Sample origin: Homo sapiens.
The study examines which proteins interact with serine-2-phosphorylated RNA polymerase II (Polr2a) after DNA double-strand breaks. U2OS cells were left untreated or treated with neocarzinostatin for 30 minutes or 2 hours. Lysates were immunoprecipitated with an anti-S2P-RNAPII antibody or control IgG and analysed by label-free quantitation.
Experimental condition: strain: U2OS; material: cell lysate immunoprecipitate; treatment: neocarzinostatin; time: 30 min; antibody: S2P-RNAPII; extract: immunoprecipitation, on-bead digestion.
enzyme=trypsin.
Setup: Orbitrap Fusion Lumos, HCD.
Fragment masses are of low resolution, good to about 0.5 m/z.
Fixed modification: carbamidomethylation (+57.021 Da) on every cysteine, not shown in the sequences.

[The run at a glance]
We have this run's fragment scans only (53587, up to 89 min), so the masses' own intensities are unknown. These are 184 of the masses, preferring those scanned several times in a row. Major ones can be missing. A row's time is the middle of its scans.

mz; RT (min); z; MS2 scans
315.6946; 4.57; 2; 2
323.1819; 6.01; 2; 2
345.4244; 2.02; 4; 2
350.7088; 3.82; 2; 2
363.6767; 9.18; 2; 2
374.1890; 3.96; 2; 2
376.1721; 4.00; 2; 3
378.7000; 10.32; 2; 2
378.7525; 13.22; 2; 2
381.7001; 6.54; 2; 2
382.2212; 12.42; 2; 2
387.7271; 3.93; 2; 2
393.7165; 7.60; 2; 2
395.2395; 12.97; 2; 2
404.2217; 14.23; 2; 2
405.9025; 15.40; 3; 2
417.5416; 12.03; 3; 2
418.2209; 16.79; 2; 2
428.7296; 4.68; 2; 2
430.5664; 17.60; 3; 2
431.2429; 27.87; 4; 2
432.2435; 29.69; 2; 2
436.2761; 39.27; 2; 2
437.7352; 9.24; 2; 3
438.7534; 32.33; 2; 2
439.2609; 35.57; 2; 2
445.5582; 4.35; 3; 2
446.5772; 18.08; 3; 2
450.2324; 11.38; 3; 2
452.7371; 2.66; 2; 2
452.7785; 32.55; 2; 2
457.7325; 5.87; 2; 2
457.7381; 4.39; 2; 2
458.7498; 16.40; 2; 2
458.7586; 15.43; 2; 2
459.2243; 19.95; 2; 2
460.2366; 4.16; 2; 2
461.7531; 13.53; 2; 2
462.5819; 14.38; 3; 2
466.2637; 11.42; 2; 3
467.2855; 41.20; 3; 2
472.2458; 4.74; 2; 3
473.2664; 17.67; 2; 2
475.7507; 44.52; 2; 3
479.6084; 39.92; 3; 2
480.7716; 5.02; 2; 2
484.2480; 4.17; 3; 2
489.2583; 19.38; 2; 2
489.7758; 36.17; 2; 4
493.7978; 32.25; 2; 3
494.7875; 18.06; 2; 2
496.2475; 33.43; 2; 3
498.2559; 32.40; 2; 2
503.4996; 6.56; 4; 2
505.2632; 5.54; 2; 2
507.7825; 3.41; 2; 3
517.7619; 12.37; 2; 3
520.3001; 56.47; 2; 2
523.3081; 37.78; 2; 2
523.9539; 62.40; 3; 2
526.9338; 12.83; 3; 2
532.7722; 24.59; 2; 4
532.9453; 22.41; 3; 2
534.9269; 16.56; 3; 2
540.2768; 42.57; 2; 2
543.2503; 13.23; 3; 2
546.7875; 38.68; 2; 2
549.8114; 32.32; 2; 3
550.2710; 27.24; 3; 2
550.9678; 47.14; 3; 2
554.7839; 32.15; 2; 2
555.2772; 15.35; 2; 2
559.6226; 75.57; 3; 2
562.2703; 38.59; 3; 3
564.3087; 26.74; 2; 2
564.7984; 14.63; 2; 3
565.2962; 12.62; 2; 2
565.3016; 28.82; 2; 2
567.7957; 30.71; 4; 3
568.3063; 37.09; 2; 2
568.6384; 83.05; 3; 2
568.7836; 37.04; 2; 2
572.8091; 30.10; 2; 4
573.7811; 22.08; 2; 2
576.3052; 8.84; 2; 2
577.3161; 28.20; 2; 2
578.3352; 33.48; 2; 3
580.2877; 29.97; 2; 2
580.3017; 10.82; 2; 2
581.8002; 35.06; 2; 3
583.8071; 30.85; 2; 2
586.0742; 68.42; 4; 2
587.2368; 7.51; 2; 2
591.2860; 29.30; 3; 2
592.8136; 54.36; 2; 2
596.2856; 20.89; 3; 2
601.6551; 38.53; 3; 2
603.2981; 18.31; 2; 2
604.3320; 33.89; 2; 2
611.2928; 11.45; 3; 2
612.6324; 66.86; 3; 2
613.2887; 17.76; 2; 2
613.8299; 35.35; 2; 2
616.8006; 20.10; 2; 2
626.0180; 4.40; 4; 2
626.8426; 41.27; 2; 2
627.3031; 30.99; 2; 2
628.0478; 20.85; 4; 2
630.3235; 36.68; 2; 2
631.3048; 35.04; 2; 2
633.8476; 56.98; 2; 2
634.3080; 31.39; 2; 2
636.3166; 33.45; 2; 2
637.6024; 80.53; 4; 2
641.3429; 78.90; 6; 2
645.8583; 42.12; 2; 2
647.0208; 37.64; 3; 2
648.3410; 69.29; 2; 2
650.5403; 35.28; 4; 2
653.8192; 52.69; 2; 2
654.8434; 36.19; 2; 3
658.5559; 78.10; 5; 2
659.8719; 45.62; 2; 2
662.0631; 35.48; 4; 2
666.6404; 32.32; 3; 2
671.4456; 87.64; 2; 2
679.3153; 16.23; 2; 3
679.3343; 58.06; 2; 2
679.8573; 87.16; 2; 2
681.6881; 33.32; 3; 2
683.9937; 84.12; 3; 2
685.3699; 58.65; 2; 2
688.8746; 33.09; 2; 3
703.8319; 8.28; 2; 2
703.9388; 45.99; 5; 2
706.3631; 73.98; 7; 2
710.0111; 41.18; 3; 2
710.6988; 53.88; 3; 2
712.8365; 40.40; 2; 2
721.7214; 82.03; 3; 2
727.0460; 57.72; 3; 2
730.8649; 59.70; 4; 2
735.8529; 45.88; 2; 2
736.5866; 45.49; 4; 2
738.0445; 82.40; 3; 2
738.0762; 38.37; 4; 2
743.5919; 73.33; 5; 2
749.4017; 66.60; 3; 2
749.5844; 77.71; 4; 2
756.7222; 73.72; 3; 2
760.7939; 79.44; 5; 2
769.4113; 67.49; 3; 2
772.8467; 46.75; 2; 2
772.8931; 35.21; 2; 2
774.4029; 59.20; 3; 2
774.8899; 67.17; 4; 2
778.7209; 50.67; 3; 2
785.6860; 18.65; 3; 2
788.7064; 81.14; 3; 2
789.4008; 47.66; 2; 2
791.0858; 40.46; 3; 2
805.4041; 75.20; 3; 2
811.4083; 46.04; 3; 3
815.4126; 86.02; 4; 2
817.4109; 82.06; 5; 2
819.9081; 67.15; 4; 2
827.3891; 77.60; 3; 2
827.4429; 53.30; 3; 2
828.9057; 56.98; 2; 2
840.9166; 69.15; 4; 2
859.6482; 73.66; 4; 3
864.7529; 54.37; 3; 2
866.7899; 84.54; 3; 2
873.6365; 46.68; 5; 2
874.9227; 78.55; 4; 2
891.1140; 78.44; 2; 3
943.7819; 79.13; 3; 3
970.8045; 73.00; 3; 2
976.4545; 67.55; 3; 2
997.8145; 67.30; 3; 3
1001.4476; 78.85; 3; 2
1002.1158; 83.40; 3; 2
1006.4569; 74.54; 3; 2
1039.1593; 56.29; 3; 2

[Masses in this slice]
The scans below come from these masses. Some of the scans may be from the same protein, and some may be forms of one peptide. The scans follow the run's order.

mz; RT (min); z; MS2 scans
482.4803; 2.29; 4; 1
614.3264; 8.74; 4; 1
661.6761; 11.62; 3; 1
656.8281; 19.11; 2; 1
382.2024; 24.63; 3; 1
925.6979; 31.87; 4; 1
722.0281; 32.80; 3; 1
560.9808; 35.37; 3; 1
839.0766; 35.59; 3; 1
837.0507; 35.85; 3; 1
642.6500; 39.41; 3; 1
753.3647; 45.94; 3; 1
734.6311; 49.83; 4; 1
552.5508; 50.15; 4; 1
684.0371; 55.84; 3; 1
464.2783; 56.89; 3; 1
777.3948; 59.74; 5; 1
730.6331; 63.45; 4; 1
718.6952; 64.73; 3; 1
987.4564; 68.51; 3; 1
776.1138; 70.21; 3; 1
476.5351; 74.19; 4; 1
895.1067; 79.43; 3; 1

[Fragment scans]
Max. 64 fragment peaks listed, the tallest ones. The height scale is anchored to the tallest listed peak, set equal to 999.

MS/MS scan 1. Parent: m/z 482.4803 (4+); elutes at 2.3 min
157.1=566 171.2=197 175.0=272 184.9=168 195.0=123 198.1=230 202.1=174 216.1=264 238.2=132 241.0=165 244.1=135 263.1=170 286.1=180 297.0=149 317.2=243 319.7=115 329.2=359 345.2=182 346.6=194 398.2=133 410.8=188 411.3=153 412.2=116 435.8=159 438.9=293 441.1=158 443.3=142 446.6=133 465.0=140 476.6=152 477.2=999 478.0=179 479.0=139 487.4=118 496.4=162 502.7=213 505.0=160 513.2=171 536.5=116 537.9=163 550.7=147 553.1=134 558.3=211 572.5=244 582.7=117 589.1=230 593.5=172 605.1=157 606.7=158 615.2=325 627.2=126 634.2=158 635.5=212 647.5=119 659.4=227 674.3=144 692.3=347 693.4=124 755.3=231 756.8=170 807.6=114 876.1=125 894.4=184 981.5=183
Leading candidate: LASKEESSNSSDSKSQSR, probability 99%
Source protein: Ribosome quality control complex subunit NEMF (NEMF, O60524)
Assigned peaks: 157.1 (a2 or y1-18), 175.0 (y1), 244.1 (a3 or y2-18), 477.2 (y4), 478.0 (y4 iso1), 635.5 (y12^2), 674.3 (y6-18), 692.3 (y6), 693.4 (y6 iso1), 894.4 (y8), 981.5 (y9)

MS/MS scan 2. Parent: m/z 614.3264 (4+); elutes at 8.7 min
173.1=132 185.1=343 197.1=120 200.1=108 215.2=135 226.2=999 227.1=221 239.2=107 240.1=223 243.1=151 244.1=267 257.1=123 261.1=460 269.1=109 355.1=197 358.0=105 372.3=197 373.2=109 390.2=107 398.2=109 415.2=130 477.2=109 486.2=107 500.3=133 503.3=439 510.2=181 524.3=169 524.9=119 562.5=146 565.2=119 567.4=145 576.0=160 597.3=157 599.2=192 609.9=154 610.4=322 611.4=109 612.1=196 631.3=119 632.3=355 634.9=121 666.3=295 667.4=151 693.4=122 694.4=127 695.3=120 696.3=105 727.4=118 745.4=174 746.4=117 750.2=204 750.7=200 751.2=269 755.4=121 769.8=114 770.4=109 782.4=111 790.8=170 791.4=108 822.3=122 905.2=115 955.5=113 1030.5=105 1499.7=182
Leading candidate: KQASITTPKPEKDNGNIELENK, probability 99%
Source protein: Isoform 3 of Ubiquitin carboxyl-terminal hydrolase 16 (USP16, Q9Y5T5-3)
Assigned peaks: 239.2 (b2-18), 240.1 (b2-17), 243.1 (y2-18), 244.1 (y2-17), 257.1 (b2), 261.1 (y2), 390.2 (y3), 398.2 (b4-17), 415.2 (b4), 486.2 (y4-17), 500.3 (a5), 503.3 (y4), 609.9 (precursor-18^4), 632.3 (y5), 745.4 (y6), 750.7 (y13^2), 1030.5 (y9), 1499.7 (y13)

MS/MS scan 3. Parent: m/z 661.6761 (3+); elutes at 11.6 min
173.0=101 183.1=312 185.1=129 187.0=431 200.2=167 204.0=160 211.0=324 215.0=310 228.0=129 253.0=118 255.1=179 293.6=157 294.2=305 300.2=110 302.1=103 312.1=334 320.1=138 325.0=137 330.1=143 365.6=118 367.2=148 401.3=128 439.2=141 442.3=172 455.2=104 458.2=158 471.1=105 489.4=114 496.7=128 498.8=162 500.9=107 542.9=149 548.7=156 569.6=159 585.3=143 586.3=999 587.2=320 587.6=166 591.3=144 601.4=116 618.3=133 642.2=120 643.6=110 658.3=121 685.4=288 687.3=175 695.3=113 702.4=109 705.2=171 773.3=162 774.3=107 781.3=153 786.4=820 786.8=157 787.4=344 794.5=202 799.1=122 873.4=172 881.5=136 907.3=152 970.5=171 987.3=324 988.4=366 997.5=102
Leading candidate: DVAKGSEGENPLTVPGREK, probability 99%
Source protein: Rab11 family-interacting protein 1 (RAB11FIP1, Q6WKZ4)
Assigned peaks: 187.0 (a2), 215.0 (b2), 294.2 (y5^2), 471.1 (b5 or y4-18), 498.8 (y9^2), 542.9 (b11^2), 586.3 (y5), 587.2 (y5 iso1), 685.4 (y6), 687.3 (b7), 786.4 (y7), 873.4 (b9), 881.5 (y8-18), 987.3 (b10)

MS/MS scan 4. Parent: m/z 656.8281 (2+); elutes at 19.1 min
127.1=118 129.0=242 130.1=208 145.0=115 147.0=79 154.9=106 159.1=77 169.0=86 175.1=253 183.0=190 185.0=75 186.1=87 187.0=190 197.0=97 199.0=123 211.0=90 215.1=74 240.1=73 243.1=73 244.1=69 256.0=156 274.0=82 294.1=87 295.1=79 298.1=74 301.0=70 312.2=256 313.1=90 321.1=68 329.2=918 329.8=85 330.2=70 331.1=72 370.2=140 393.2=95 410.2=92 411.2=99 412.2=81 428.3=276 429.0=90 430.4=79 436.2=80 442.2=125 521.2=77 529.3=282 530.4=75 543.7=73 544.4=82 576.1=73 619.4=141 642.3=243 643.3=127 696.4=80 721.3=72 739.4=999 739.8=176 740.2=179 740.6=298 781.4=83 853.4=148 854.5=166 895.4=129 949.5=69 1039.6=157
Leading candidate: GSEGENPLTVPGR, probability 99%
Source protein: Rab11 family-interacting protein 1 (RAB11FIP1, Q6WKZ4)
Assigned peaks: 127.1 (b2-18), 145.0 (b2), 175.1 (y1), 215.1 (y2-17), 256.0 (b3-18), 274.0 (b3), 312.2 (y3-17), 329.2 (y3), 331.1 (b4), 370.2 (y7^2), 410.2 (y4-18), 428.3 (y4), 442.2 (b5-18), 529.3 (y5), 530.4 (y5 iso1), 642.3 (y6), 643.3 (y6 iso1), 739.4 (y7), 853.4 (y8), 1039.6 (y10)

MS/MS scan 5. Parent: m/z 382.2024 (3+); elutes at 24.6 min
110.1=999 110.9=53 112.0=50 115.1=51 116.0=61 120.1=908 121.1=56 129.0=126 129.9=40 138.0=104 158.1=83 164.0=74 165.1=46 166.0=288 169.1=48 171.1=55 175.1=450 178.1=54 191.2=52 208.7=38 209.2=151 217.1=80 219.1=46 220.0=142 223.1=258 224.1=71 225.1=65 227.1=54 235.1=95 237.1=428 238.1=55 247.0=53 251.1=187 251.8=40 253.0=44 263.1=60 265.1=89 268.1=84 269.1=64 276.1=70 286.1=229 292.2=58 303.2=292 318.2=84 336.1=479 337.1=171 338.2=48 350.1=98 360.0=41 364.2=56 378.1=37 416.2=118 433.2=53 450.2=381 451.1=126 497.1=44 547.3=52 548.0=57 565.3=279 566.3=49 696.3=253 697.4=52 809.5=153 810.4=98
Leading candidate: VVHIMDFQR, probability 90%
Source protein: Matrin-3 (MATR3, P43243)
Assigned peaks: 110.1 (Imm-H), 120.1 (Imm-F), 158.1 (y1-17), 171.1 (a2), 175.1 (y1), 286.1 (y2-17), 303.2 (y2), 318.2 (b3-18), 336.1 (b3), 433.2 (y3-17), 450.2 (y3), 451.1 (y3 iso1), 565.3 (y4), 566.3 (y4 iso1), 696.3 (y5), 697.4 (y5 iso1), 809.5 (y6), 810.4 (y6 iso1)

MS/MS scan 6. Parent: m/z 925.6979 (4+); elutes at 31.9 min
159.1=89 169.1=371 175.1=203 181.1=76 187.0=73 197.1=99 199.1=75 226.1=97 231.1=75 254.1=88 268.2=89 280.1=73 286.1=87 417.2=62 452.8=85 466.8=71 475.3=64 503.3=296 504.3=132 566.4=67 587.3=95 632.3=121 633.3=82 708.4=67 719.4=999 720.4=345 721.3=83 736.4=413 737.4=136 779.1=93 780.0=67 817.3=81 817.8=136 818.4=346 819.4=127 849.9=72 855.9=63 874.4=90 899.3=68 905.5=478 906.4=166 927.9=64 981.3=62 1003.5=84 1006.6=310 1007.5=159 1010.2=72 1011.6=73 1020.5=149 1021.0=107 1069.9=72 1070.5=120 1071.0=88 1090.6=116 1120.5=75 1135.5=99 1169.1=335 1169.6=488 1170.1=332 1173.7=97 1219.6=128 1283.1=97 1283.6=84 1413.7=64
Leading candidate: KTQQLHPVLQKPSVFGNDSDDDDETSVSESLQR, probability 90%
Source protein: Nuclear speckle splicing regulatory protein 1 (NSRP1, Q9H0G5)
Assigned peaks: 175.1 (y1), 286.1 (y2-17), 417.2 (b7^2), 466.8 (b8^2), 503.3 (y4), 504.3 (y4 iso1), 587.3 (b10^2), 632.3 (y5), 708.4 (a6), 719.4 (y6), 720.4 (y6 iso1), 736.4 (b6), 737.4 (b6 iso1), 779.1 (b21^3), 818.4 (y7), 819.4 (y7 iso1), 899.3 (y16^2), 905.5 (y8), 906.4 (y8 iso1), 1006.6 (y9), 1007.5 (y9 iso1), 1135.5 (y10), 1173.7 (b10), 1283.1 (b23^2)

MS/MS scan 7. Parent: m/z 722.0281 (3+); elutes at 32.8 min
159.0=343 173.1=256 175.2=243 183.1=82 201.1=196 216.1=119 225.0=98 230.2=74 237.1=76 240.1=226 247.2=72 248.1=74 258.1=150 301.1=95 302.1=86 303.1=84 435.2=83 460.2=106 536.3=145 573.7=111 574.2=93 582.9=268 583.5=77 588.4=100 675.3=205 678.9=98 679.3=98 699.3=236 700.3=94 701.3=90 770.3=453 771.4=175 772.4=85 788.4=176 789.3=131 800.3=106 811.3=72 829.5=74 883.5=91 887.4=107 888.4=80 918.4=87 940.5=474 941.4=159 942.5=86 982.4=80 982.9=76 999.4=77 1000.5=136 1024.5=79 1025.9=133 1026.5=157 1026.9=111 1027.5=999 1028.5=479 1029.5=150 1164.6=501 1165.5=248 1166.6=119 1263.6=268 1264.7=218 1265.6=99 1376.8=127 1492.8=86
Leading candidate: ISGASEKDIVHSGLAYTMER, probability 99%
Source protein: Glutamate dehydrogenase 1, mitochondrial (GLUD1, P00367)
Assigned peaks: 173.1 (a2), 175.2 (y1), 183.1 (b2-18), 201.1 (b2), 230.2 (a3), 240.1 (b3-18), 258.1 (b3), 435.2 (y3), 536.3 (y4), 573.7 (y10-18^2), 582.9 (y10^2), 699.3 (y5), 700.3 (y5 iso1), 770.3 (y6), 788.4 (b8), 883.5 (y7), 918.4 (y16^2), 940.5 (y8), 941.4 (y8 iso1), 982.4 (y18^2), 1000.5 (b10), 1025.9 (y19^2), 1027.5 (y9), 1028.5 (y9 iso1), 1164.6 (y10), 1165.5 (y10 iso1), 1263.6 (y11), 1264.7 (y11 iso1), 1376.8 (y12)

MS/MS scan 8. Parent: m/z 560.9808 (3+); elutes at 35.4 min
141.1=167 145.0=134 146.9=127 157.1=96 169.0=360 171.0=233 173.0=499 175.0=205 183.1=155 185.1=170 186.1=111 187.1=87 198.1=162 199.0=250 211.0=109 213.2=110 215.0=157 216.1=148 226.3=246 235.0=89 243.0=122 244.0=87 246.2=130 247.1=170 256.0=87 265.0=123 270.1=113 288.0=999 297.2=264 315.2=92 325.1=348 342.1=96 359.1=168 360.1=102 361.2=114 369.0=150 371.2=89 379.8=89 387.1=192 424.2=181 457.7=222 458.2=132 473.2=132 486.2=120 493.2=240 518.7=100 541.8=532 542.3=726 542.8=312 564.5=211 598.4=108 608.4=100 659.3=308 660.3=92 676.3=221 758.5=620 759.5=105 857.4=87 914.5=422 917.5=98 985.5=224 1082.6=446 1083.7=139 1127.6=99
Leading candidate: DGDVVLPAGVVVKQER, probability 99%
Source protein: Smad nuclear-interacting protein 1 (SNIP1, Q8TAD8)
Assigned peaks: 157.1 (y1-18), 173.0 (b2), 175.0 (y1), 270.1 (b3-18), 288.0 (b3), 359.1 (a4), 379.8 (y6^2), 387.1 (b4), 457.7 (y8^2), 486.2 (b5), 493.2 (y9^2), 542.3 (y10^2), 598.4 (y11^2), 659.3 (y5), 660.3 (y5 iso1), 758.5 (y6), 759.5 (y6 iso1), 857.4 (y7), 914.5 (y8), 985.5 (y9), 1082.6 (y10), 1083.7 (y10 iso1)

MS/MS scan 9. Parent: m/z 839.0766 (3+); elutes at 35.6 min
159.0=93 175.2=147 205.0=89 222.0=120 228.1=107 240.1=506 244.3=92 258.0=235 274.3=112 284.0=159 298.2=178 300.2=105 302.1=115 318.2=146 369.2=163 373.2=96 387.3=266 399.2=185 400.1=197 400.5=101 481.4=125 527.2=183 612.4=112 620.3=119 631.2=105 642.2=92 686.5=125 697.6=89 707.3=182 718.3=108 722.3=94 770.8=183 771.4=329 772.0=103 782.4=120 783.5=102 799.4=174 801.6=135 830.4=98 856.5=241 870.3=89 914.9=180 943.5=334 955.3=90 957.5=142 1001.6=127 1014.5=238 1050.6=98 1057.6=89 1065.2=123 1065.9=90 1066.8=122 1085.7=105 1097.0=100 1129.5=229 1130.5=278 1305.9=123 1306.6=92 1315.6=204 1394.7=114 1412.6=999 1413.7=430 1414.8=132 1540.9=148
Leading candidate: EKEGMLMGVKPGEDASGPAEDLVR, probability 99%
Source protein: Rab11 family-interacting protein 1 (RAB11FIP1, Q6WKZ4)
Assigned peaks: 175.2 (y1), 240.1 (b2-18), 258.0 (b2), 274.3 (y2), 369.2 (b3-18 or y3-18), 387.3 (y3), 620.3 (b12-18^2), 707.3 (y14^2), 770.8 (y15^2), 782.4 (y7-17), 799.4 (y7), 830.4 (b16^2), 856.5 (y8), 914.9 (y18^2), 943.5 (y9), 957.5 (b9-18), 1014.5 (y10), 1065.2 (y21^2 or b21^2), 1129.5 (y11), 1315.6 (y13), 1394.7 (y14-18), 1412.6 (y14), 1413.7 (y14 iso1)

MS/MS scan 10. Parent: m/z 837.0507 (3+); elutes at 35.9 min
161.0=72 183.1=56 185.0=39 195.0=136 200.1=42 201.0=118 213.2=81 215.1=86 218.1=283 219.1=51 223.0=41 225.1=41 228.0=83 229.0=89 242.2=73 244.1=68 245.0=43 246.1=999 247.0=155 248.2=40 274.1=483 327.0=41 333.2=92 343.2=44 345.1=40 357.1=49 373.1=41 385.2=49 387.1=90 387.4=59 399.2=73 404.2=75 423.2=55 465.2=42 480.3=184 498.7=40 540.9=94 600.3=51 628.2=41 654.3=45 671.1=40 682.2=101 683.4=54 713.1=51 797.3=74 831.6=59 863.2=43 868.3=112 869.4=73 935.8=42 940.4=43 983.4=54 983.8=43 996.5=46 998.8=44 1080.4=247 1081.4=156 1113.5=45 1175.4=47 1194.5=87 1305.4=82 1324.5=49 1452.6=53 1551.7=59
Leading candidate: CILQTDVKVEENPDADSDFDAK, probability 99%
Source protein: Nuclear speckle splicing regulatory protein 1 (NSRP1, Q9H0G5)
Assigned peaks: 200.1 (y2-18), 218.1 (y2), 246.1 (a2), 274.1 (b2), 333.2 (y3), 387.1 (b3), 399.2 (y7^2), 480.3 (y4), 540.9 (y10^2), 682.2 (y6), 683.4 (y6 iso1), 797.3 (y7), 868.3 (y8), 869.4 (y8 iso1), 940.4 (b8-18), 983.4 (y9), 1080.4 (y10), 1081.4 (y10 iso1), 1194.5 (y11), 1305.4 (y12-18), 1452.6 (y13), 1551.7 (y14)

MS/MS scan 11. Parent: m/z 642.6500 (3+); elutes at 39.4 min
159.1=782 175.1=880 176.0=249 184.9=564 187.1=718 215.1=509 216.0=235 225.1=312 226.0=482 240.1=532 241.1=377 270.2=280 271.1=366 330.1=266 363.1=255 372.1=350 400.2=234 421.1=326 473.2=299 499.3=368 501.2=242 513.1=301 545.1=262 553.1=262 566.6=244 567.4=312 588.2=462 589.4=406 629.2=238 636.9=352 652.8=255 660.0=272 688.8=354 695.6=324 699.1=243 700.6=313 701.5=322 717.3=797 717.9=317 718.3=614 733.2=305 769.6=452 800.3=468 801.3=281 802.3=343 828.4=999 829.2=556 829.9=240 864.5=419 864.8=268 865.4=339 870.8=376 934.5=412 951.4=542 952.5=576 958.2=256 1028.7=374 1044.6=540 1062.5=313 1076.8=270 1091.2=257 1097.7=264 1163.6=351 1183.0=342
Leading candidate: SVIRENEFSFEDNAIR, probability 99%
Source protein: Chromodomain-helicase-DNA-binding protein 5 (CHD5, Q8TDI0)
Assigned peaks: 159.1 (a2), 175.1 (y1), 187.1 (b2), 270.2 (y2-18), 473.2 (y4), 588.2 (y5), 636.9 (precursor-18^3), 717.3 (y6), 828.4 (b7), 829.2 (b7 iso1), 864.5 (y7), 870.8 (y14^2), 951.4 (y8), 1062.5 (b9)

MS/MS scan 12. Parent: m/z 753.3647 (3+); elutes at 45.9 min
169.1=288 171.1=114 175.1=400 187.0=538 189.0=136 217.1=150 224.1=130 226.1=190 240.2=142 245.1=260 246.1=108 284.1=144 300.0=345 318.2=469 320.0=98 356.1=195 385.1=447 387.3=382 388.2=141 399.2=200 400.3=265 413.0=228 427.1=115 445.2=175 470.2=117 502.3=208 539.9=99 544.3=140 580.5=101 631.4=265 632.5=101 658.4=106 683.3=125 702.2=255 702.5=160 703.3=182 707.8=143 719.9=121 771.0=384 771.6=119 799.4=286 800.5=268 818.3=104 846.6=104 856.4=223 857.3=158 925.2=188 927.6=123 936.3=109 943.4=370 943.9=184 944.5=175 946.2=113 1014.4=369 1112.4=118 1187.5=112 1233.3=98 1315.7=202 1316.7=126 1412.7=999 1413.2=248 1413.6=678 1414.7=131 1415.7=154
Against scan 9, the neutral mass is about 257.14 Da lighter. Shared peaks include that scan's y1, y3, y7, y8, y10, y14 and y15^2.
Leading candidate: EGMLMGVKPGEDASGPAEDLVR, probability 99%
Source protein: Rab11 family-interacting protein 1 (RAB11FIP1, Q6WKZ4)
Assigned peaks: 175.1 (y1), 187.0 (b2), 300.0 (b3-18), 318.2 (b3), 387.3 (y3), 388.2 (y3 iso1), 400.3 (y7^2), 502.3 (y4), 544.3 (b5-18), 631.4 (y5), 632.5 (y5 iso1), 658.4 (y13^2 or b13^2), 702.2 (y6 or b14^2), 771.0 (y15^2), 799.4 (y7), 856.4 (y8), 857.3 (y8 iso1), 936.3 (b19^2), 943.4 (y9 or b9), 1014.4 (y10), 1112.4 (y11-17 or b11-17), 1315.7 (y13 or b13), 1412.7 (y14)

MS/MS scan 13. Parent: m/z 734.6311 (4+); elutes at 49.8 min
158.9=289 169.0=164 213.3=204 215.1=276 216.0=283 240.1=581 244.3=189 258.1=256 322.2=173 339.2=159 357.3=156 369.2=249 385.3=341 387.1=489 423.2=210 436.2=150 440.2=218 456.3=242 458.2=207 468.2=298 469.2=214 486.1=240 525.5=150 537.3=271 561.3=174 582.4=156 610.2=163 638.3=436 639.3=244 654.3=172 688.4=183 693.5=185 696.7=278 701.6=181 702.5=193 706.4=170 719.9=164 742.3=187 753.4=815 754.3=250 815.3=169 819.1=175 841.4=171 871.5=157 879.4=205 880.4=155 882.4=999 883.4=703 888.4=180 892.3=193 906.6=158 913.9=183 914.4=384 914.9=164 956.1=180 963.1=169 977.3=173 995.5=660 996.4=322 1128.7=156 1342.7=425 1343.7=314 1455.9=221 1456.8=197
Leading candidate: EKEVPAKEKPSFELSGALLEDTNTFR, probability 99%
Source protein: Smad nuclear-interacting protein 1 (SNIP1, Q8TAD8)
Assigned peaks: 240.1 (b2-18), 258.1 (b2), 322.2 (y2), 369.2 (b3-18), 387.1 (b3), 423.2 (y3), 456.3 (b8^2), 458.2 (a4), 468.2 (b4-18), 486.1 (b4), 537.3 (y4), 638.3 (y5), 654.3 (b6), 753.4 (y6), 754.3 (y6 iso1), 841.4 (b15-18^2), 879.4 (b16^2), 882.4 (y7), 883.4 (y7 iso1), 914.4 (b17^2), 995.5 (y8), 996.4 (y8 iso1), 1342.7 (a12)

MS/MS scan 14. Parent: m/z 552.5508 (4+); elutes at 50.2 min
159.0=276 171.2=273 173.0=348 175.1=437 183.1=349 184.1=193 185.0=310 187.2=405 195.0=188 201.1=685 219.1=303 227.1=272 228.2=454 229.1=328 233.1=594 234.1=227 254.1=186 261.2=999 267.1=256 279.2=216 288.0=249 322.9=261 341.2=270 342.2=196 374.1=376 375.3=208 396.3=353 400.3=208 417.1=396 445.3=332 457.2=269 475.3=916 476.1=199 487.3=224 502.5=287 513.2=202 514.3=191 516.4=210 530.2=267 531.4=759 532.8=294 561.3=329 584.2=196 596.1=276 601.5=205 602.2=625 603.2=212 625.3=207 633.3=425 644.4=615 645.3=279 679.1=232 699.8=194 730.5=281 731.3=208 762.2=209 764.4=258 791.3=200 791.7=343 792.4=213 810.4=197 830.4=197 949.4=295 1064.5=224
Leading candidate: VKPYIIDLGSGN[Deamidated]GTFLNNKR, probability 40%; anything else, probability 60%
Source protein: Smad nuclear-interacting protein 1 (SNIP1, Q8TAD8), if the peptide is right
Assigned peaks: 175.1 (y1), 228.2 (b2), 322.9 (y5^2), 396.3 (y6^2), 400.3 (y3-17), 417.1 (y3), 475.3 (y8^2), 531.4 (y4), 532.8 (y9^2), 561.3 (y10^2), 601.5 (b5), 633.3 (y12^2), 644.4 (y5), 645.3 (y5 iso1), 791.7 (y6), 949.4 (y8), 1064.5 (y9)

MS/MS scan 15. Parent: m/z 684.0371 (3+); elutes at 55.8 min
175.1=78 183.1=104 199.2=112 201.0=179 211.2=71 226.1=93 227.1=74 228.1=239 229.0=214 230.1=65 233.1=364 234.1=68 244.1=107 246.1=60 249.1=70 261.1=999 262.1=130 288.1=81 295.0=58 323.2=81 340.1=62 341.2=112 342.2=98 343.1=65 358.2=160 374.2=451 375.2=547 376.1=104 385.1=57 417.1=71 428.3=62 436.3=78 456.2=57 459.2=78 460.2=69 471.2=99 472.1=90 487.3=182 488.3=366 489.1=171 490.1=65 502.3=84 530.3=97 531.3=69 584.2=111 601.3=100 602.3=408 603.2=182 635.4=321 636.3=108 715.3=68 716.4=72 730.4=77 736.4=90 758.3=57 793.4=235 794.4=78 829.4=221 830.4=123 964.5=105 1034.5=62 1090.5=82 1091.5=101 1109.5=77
Leading candidate: VKPYIIDLGSGNGTFLNNK, probability 99%
Source protein: Smad nuclear-interacting protein 1 (SNIP1, Q8TAD8)
Assigned peaks: 211.2 (b2-17), 228.1 (b2), 244.1 (y2-17), 261.1 (y2), 358.2 (y3-17 or b6^2), 375.2 (y3), 376.1 (y3 iso1), 471.2 (b4-17 or y4-17), 488.3 (y4 or b4), 601.3 (b5), 602.3 (y12-18^2), 635.4 (y5), 636.3 (y5 iso1), 716.4 (y14-18^2), 736.4 (y6), 793.4 (y7), 794.4 (y7 iso1), 829.4 (b7 or b16-18^2), 964.5 (y9), 1034.5 (y10-17), 1090.5 (y11-18), 1091.5 (y11-17)

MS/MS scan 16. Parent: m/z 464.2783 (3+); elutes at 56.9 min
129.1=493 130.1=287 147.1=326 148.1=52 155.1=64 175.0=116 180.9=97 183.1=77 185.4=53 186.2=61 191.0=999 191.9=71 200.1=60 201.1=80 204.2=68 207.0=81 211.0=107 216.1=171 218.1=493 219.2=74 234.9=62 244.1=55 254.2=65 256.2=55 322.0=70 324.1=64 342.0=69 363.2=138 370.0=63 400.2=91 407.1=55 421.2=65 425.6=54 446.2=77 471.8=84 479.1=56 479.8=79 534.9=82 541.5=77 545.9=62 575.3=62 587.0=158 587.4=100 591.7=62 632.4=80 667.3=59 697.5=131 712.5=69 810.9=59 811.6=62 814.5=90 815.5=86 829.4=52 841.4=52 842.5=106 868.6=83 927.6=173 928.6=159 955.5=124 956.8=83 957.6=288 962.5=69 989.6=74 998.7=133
Leading candidate: AFSQFLRPLIAK, probability 99%
Source protein: Chromodomain-helicase-DNA-binding protein 5 (CHD5, Q8TDI0)
Assigned peaks: 129.1 (y1-18), 147.1 (y1), 191.0 (a2), 200.1 (y2-18), 201.1 (b2-18 or y2-17), 218.1 (y2), 541.5 (y5), 587.0 (y10^2), 697.5 (y6), 957.6 (y8)

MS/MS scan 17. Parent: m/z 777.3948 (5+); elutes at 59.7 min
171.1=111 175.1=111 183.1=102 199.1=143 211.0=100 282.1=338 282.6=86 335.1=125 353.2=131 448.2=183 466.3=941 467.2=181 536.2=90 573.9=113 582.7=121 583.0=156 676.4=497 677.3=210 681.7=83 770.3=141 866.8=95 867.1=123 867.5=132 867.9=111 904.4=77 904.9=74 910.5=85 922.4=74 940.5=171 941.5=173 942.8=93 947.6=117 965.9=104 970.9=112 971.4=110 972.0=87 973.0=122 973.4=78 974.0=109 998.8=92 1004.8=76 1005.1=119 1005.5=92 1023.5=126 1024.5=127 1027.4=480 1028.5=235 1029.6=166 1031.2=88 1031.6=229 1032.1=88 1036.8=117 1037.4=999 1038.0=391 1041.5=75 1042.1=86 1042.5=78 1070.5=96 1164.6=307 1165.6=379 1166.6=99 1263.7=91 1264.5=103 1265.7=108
Against scan 7, this peptide measures about 1718.88 Da heavier. Recurring here: that scan's y1, y4, y6, y8, y9, y10 and y11.
Leading candidate: HGGTIPIVPTAEFQDRISGASEKDIVHSGLAYTMER, probability 99%
Source protein: Glutamate dehydrogenase 1, mitochondrial (GLUD1, P00367)
Assigned peaks: 175.1 (y1), 282.1 (b6^2), 335.1 (b4-18), 353.2 (b4), 448.2 (b5-18), 466.3 (b5), 467.2 (b5 iso1), 536.2 (y4), 676.4 (b7), 677.3 (b7 iso1), 770.3 (y6), 904.4 (y24^3), 922.4 (y8-18), 940.5 (y8), 970.9 (y26^3), 1004.8 (y27^3), 1024.5 (b20^2), 1027.4 (y9), 1028.5 (y9 iso1), 1164.6 (y10), 1263.7 (y11)

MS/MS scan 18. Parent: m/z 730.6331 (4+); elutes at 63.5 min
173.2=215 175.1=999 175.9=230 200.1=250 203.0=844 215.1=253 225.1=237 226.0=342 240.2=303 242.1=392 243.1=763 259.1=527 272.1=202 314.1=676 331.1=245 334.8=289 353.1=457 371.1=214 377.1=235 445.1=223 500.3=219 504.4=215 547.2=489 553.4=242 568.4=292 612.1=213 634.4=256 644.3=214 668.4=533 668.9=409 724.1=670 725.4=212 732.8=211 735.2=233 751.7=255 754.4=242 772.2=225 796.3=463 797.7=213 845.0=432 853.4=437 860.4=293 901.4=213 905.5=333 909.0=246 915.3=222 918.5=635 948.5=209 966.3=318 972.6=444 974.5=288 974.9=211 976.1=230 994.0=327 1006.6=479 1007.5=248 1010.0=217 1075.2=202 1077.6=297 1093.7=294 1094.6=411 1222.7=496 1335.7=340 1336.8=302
Leading candidate: AMLEAQQEALEELQLESPKLHAEAIK, probability 99%
Source protein: Large ribosomal subunit protein mL40 (MRPL40, Q9NQ50)
Assigned peaks: 175.1 (a2), 203.0 (b2), 242.1 (y2-18), 331.1 (y3), 334.8 (y6^2), 445.1 (b4), 612.1 (y11^2), 644.3 (b6), 668.4 (y6), 732.8 (y13^2), 754.4 (b7-18), 772.2 (b7), 853.4 (y15^2), 901.4 (b8), 909.0 (y16-18^2), 918.5 (y16^2), 948.5 (b17-18^2), 974.5 (y17^2), 1006.6 (y9), 1007.5 (y9 iso1), 1010.0 (y18^2), 1093.7 (y10), 1222.7 (y11), 1335.7 (y12), 1336.8 (y12 iso1)

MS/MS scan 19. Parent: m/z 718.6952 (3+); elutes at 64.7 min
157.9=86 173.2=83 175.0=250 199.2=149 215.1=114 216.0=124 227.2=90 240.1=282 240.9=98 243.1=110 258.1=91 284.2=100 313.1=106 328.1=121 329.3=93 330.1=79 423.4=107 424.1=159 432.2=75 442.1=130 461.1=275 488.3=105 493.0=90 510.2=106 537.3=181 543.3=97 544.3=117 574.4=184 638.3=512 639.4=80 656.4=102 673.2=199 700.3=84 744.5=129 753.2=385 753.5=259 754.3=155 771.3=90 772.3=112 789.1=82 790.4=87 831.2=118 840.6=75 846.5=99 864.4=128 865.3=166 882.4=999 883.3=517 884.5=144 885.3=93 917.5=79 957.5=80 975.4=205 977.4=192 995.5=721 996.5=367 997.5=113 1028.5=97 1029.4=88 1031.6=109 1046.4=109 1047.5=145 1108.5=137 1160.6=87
Compared with scan 13, this peptide measures about 781.43 Da lighter. Shared peaks include scan 13's b2, y4, y5, y6, y7 and y8. Shifted by that mass, divided by the ion's charge: that scan's b16^2 to 488.3 (b9^2 here).
Leading candidate: EKPSFELSGALLEDTNTFR, probability 99%
Source protein: Smad nuclear-interacting protein 1 (SNIP1, Q8TAD8)
Assigned peaks: 175.0 (y1), 240.1 (b2-18), 258.1 (b2), 442.1 (b4), 488.3 (b9^2), 537.3 (y4), 638.3 (y5), 639.4 (y5 iso1), 700.3 (b6-18), 753.2 (y6), 864.4 (y7-18), 882.4 (y7), 883.3 (y7 iso1), 957.5 (b9-18), 975.4 (b9), 995.5 (y8), 996.5 (y8 iso1), 1028.5 (b10-18), 1046.4 (b10), 1108.5 (y9)

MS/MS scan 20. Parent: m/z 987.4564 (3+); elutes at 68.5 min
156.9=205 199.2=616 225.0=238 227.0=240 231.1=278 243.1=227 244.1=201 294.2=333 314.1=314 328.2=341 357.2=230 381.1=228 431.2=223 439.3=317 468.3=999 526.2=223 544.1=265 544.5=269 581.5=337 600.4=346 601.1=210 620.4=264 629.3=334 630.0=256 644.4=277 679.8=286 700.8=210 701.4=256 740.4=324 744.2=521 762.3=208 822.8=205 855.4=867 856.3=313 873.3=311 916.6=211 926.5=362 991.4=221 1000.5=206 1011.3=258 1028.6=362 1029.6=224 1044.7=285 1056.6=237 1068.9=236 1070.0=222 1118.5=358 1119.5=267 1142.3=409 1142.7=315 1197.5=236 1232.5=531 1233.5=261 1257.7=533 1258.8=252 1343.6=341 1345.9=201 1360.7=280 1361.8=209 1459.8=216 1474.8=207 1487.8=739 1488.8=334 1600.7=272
Leading candidate: LLDRNQDATDDTELQNMNEYLSSFK, probability 99%
Source protein: Chromodomain-helicase-DNA-binding protein 5 (CHD5, Q8TDI0)
Assigned peaks: 199.2 (a2), 227.0 (b2), 294.2 (y2), 314.1 (a3), 381.1 (y3), 468.3 (y4), 581.5 (y5), 629.3 (b11^2), 679.8 (b12^2), 740.4 (b6), 744.2 (y6 or b13^2), 855.4 (b7), 856.3 (b7 iso1), 873.3 (y7), 926.5 (b8), 1044.7 (b18^2 or y18-18^2), 1118.5 (y9), 1119.5 (y9 iso1), 1142.3 (b10), 1232.5 (y10), 1233.5 (y10 iso1), 1257.7 (b11), 1258.8 (b11 iso1), 1360.7 (y11), 1361.8 (y11 iso1), 1487.8 (b13), 1488.8 (b13 iso1), 1600.7 (b14)

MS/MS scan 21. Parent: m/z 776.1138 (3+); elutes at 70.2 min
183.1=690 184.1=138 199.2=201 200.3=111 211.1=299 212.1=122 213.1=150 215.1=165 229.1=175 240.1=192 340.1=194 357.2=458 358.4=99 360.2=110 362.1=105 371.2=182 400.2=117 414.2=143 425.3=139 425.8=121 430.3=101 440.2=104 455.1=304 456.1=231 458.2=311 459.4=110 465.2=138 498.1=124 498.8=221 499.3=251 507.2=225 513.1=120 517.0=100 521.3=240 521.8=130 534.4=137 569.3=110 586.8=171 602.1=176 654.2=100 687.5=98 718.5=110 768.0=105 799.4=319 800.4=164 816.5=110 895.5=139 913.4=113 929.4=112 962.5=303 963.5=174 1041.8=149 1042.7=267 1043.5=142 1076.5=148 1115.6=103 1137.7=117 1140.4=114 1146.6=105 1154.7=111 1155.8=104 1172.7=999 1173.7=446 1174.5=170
Leading candidate: KLEKATQELIPIEDFITPLK, probability 99%
Source protein: Large ribosomal subunit protein mL40 (MRPL40, Q9NQ50)
Assigned peaks: 357.2 (y3), 358.4 (y3 iso1), 371.2 (b3), 440.2 (y4-18), 458.2 (y4), 499.3 (b4), 521.3 (b9^2), 586.8 (y10^2), 718.5 (y6), 799.4 (b7), 800.4 (b7 iso1), 962.5 (y8), 963.5 (y8 iso1), 1154.7 (b10), 1172.7 (y10), 1173.7 (y10 iso1)

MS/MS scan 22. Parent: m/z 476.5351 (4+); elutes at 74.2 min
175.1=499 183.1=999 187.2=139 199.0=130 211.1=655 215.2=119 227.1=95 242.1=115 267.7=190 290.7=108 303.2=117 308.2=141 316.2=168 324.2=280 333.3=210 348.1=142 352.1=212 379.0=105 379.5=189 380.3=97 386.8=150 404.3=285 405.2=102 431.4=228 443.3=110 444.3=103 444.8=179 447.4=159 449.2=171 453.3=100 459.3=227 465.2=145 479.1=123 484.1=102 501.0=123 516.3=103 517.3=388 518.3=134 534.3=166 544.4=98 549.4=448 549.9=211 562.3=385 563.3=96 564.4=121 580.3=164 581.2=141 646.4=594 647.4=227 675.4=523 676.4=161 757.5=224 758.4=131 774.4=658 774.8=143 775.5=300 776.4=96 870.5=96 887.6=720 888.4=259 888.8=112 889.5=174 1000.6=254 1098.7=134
Leading candidate: MPLHTIIPLLQELTKR, probability 99%
Source protein: WD repeat-containing protein 43 (WDR43, Q15061)
Assigned peaks: 175.1 (y1), 211.1 (b2-18), 290.7 (b5^2), 303.2 (y2), 324.2 (b3-18), 404.3 (y3), 405.2 (y3 iso1), 443.3 (b8-18^2), 501.0 (y8^2), 517.3 (y4), 518.3 (y4 iso1), 549.4 (y9^2), 562.3 (b5-18), 563.3 (b5-18 iso1), 580.3 (b5), 646.4 (y5), 647.4 (y5 iso1), 675.4 (b6-18), 676.4 (b6-18 iso1), 774.4 (y6), 870.5 (y7-17), 887.6 (y7), 1000.6 (y8)

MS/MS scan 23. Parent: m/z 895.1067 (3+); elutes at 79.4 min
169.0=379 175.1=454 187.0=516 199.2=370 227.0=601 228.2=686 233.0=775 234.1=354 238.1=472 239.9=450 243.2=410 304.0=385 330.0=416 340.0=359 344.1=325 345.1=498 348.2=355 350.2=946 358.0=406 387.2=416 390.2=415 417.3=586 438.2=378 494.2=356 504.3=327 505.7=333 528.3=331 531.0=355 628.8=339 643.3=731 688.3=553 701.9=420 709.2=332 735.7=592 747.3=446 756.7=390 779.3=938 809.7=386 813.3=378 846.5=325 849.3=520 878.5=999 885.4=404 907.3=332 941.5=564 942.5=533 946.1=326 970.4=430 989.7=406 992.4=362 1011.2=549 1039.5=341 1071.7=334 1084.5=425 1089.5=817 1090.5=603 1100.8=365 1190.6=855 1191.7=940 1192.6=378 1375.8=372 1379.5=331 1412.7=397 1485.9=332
Leading candidate: YADICPEPSPYSITGFNQILLER, probability 90%
Source protein: Unconventional myosin-XIX (MYO19, Q96H55)
Assigned peaks: 175.1 (y1), 304.0 (y2), 350.2 (b3), 417.3 (y3), 643.3 (y5), 747.3 (b13^2), 849.3 (b7), 885.4 (y7), 1089.5 (y9), 1090.5 (y9 iso1), 1190.6 (y10)

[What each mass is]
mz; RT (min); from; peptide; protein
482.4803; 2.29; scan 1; LASKEESSNSSDSKSQSR; NEMF
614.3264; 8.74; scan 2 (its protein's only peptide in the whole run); KQASITTPKPEKDNGNIELENK; USP16 (rests on one peptide)
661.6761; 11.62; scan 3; DVAKGSEGENPLTVPGREK; RAB11FIP1
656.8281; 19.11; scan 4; GSEGENPLTVPGR; RAB11FIP1
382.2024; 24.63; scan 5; VVHIMDFQR; MATR3
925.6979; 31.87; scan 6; KTQQLHPVLQKPSVFGNDSDDDDETSVSESLQR; NSRP1
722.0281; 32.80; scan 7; ISGASEKDIVHSGLAYTMER; GLUD1
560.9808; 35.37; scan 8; DGDVVLPAGVVVKQER; SNIP1
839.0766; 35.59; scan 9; EKEGMLMGVKPGEDASGPAEDLVR; RAB11FIP1
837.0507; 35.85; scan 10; CILQTDVKVEENPDADSDFDAK; NSRP1
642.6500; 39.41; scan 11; SVIRENEFSFEDNAIR; CHD5
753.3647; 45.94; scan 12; EGMLMGVKPGEDASGPAEDLVR; RAB11FIP1
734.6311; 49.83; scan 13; EKEVPAKEKPSFELSGALLEDTNTFR; SNIP1
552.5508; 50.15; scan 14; VKPYIIDLGSGN[Deamidated]GTFLNNKR (only a guess); SNIP1, if the peptide is right
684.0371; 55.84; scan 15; VKPYIIDLGSGNGTFLNNK; SNIP1
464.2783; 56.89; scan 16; AFSQFLRPLIAK; CHD5
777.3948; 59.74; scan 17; HGGTIPIVPTAEFQDRISGASEKDIVHSGLAYTMER; GLUD1
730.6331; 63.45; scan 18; AMLEAQQEALEELQLESPKLHAEAIK; MRPL40
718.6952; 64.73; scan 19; EKPSFELSGALLEDTNTFR; SNIP1
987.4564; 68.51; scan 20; LLDRNQDATDDTELQNMNEYLSSFK; CHD5
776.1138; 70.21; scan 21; KLEKATQELIPIEDFITPLK; MRPL40
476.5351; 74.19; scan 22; MPLHTIIPLLQELTKR; WDR43
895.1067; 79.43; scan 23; YADICPEPSPYSITGFNQILLER; MYO19

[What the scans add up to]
- Scans 3, 4, 9 and 12: 4 peptides of Rab11 family-interacting protein 1 (RAB11FIP1, Q6WKZ4). These scans cover residues 445-485 of its 1283 residues.
- Scans 6 and 10: 2 peptides of Nuclear speckle splicing regulatory protein 1 (NSRP1, Q9H0G5). These scans cover residues 15-47 and 232-253 of its 558 residues.
- Scans 7 and 17: 2 peptides of Glutamate dehydrogenase 1, mitochondrial (GLUD1, P00367). These scans cover residues 481-516 of its 558 residues.
- Scans 8, 13, 15 and 19: 4 peptides of Smad nuclear-interacting protein 1 (SNIP1, Q8TAD8). These scans cover residues 18-33, 215-240 and 324-342 of its 396 residues. Scan 14 may belong here too.
- Scans 11, 16 and 20: 3 peptides of Chromodomain-helicase-DNA-binding protein 5 (CHD5, Q8TDI0). These scans cover residues 163-174, 788-803 and 1265-1289 of its 1954 residues.
- Scans 18 and 21: 2 peptides of Large ribosomal subunit protein mL40 (MRPL40, Q9NQ50). These scans cover residues 74-93 and 138-163 of its 206 residues.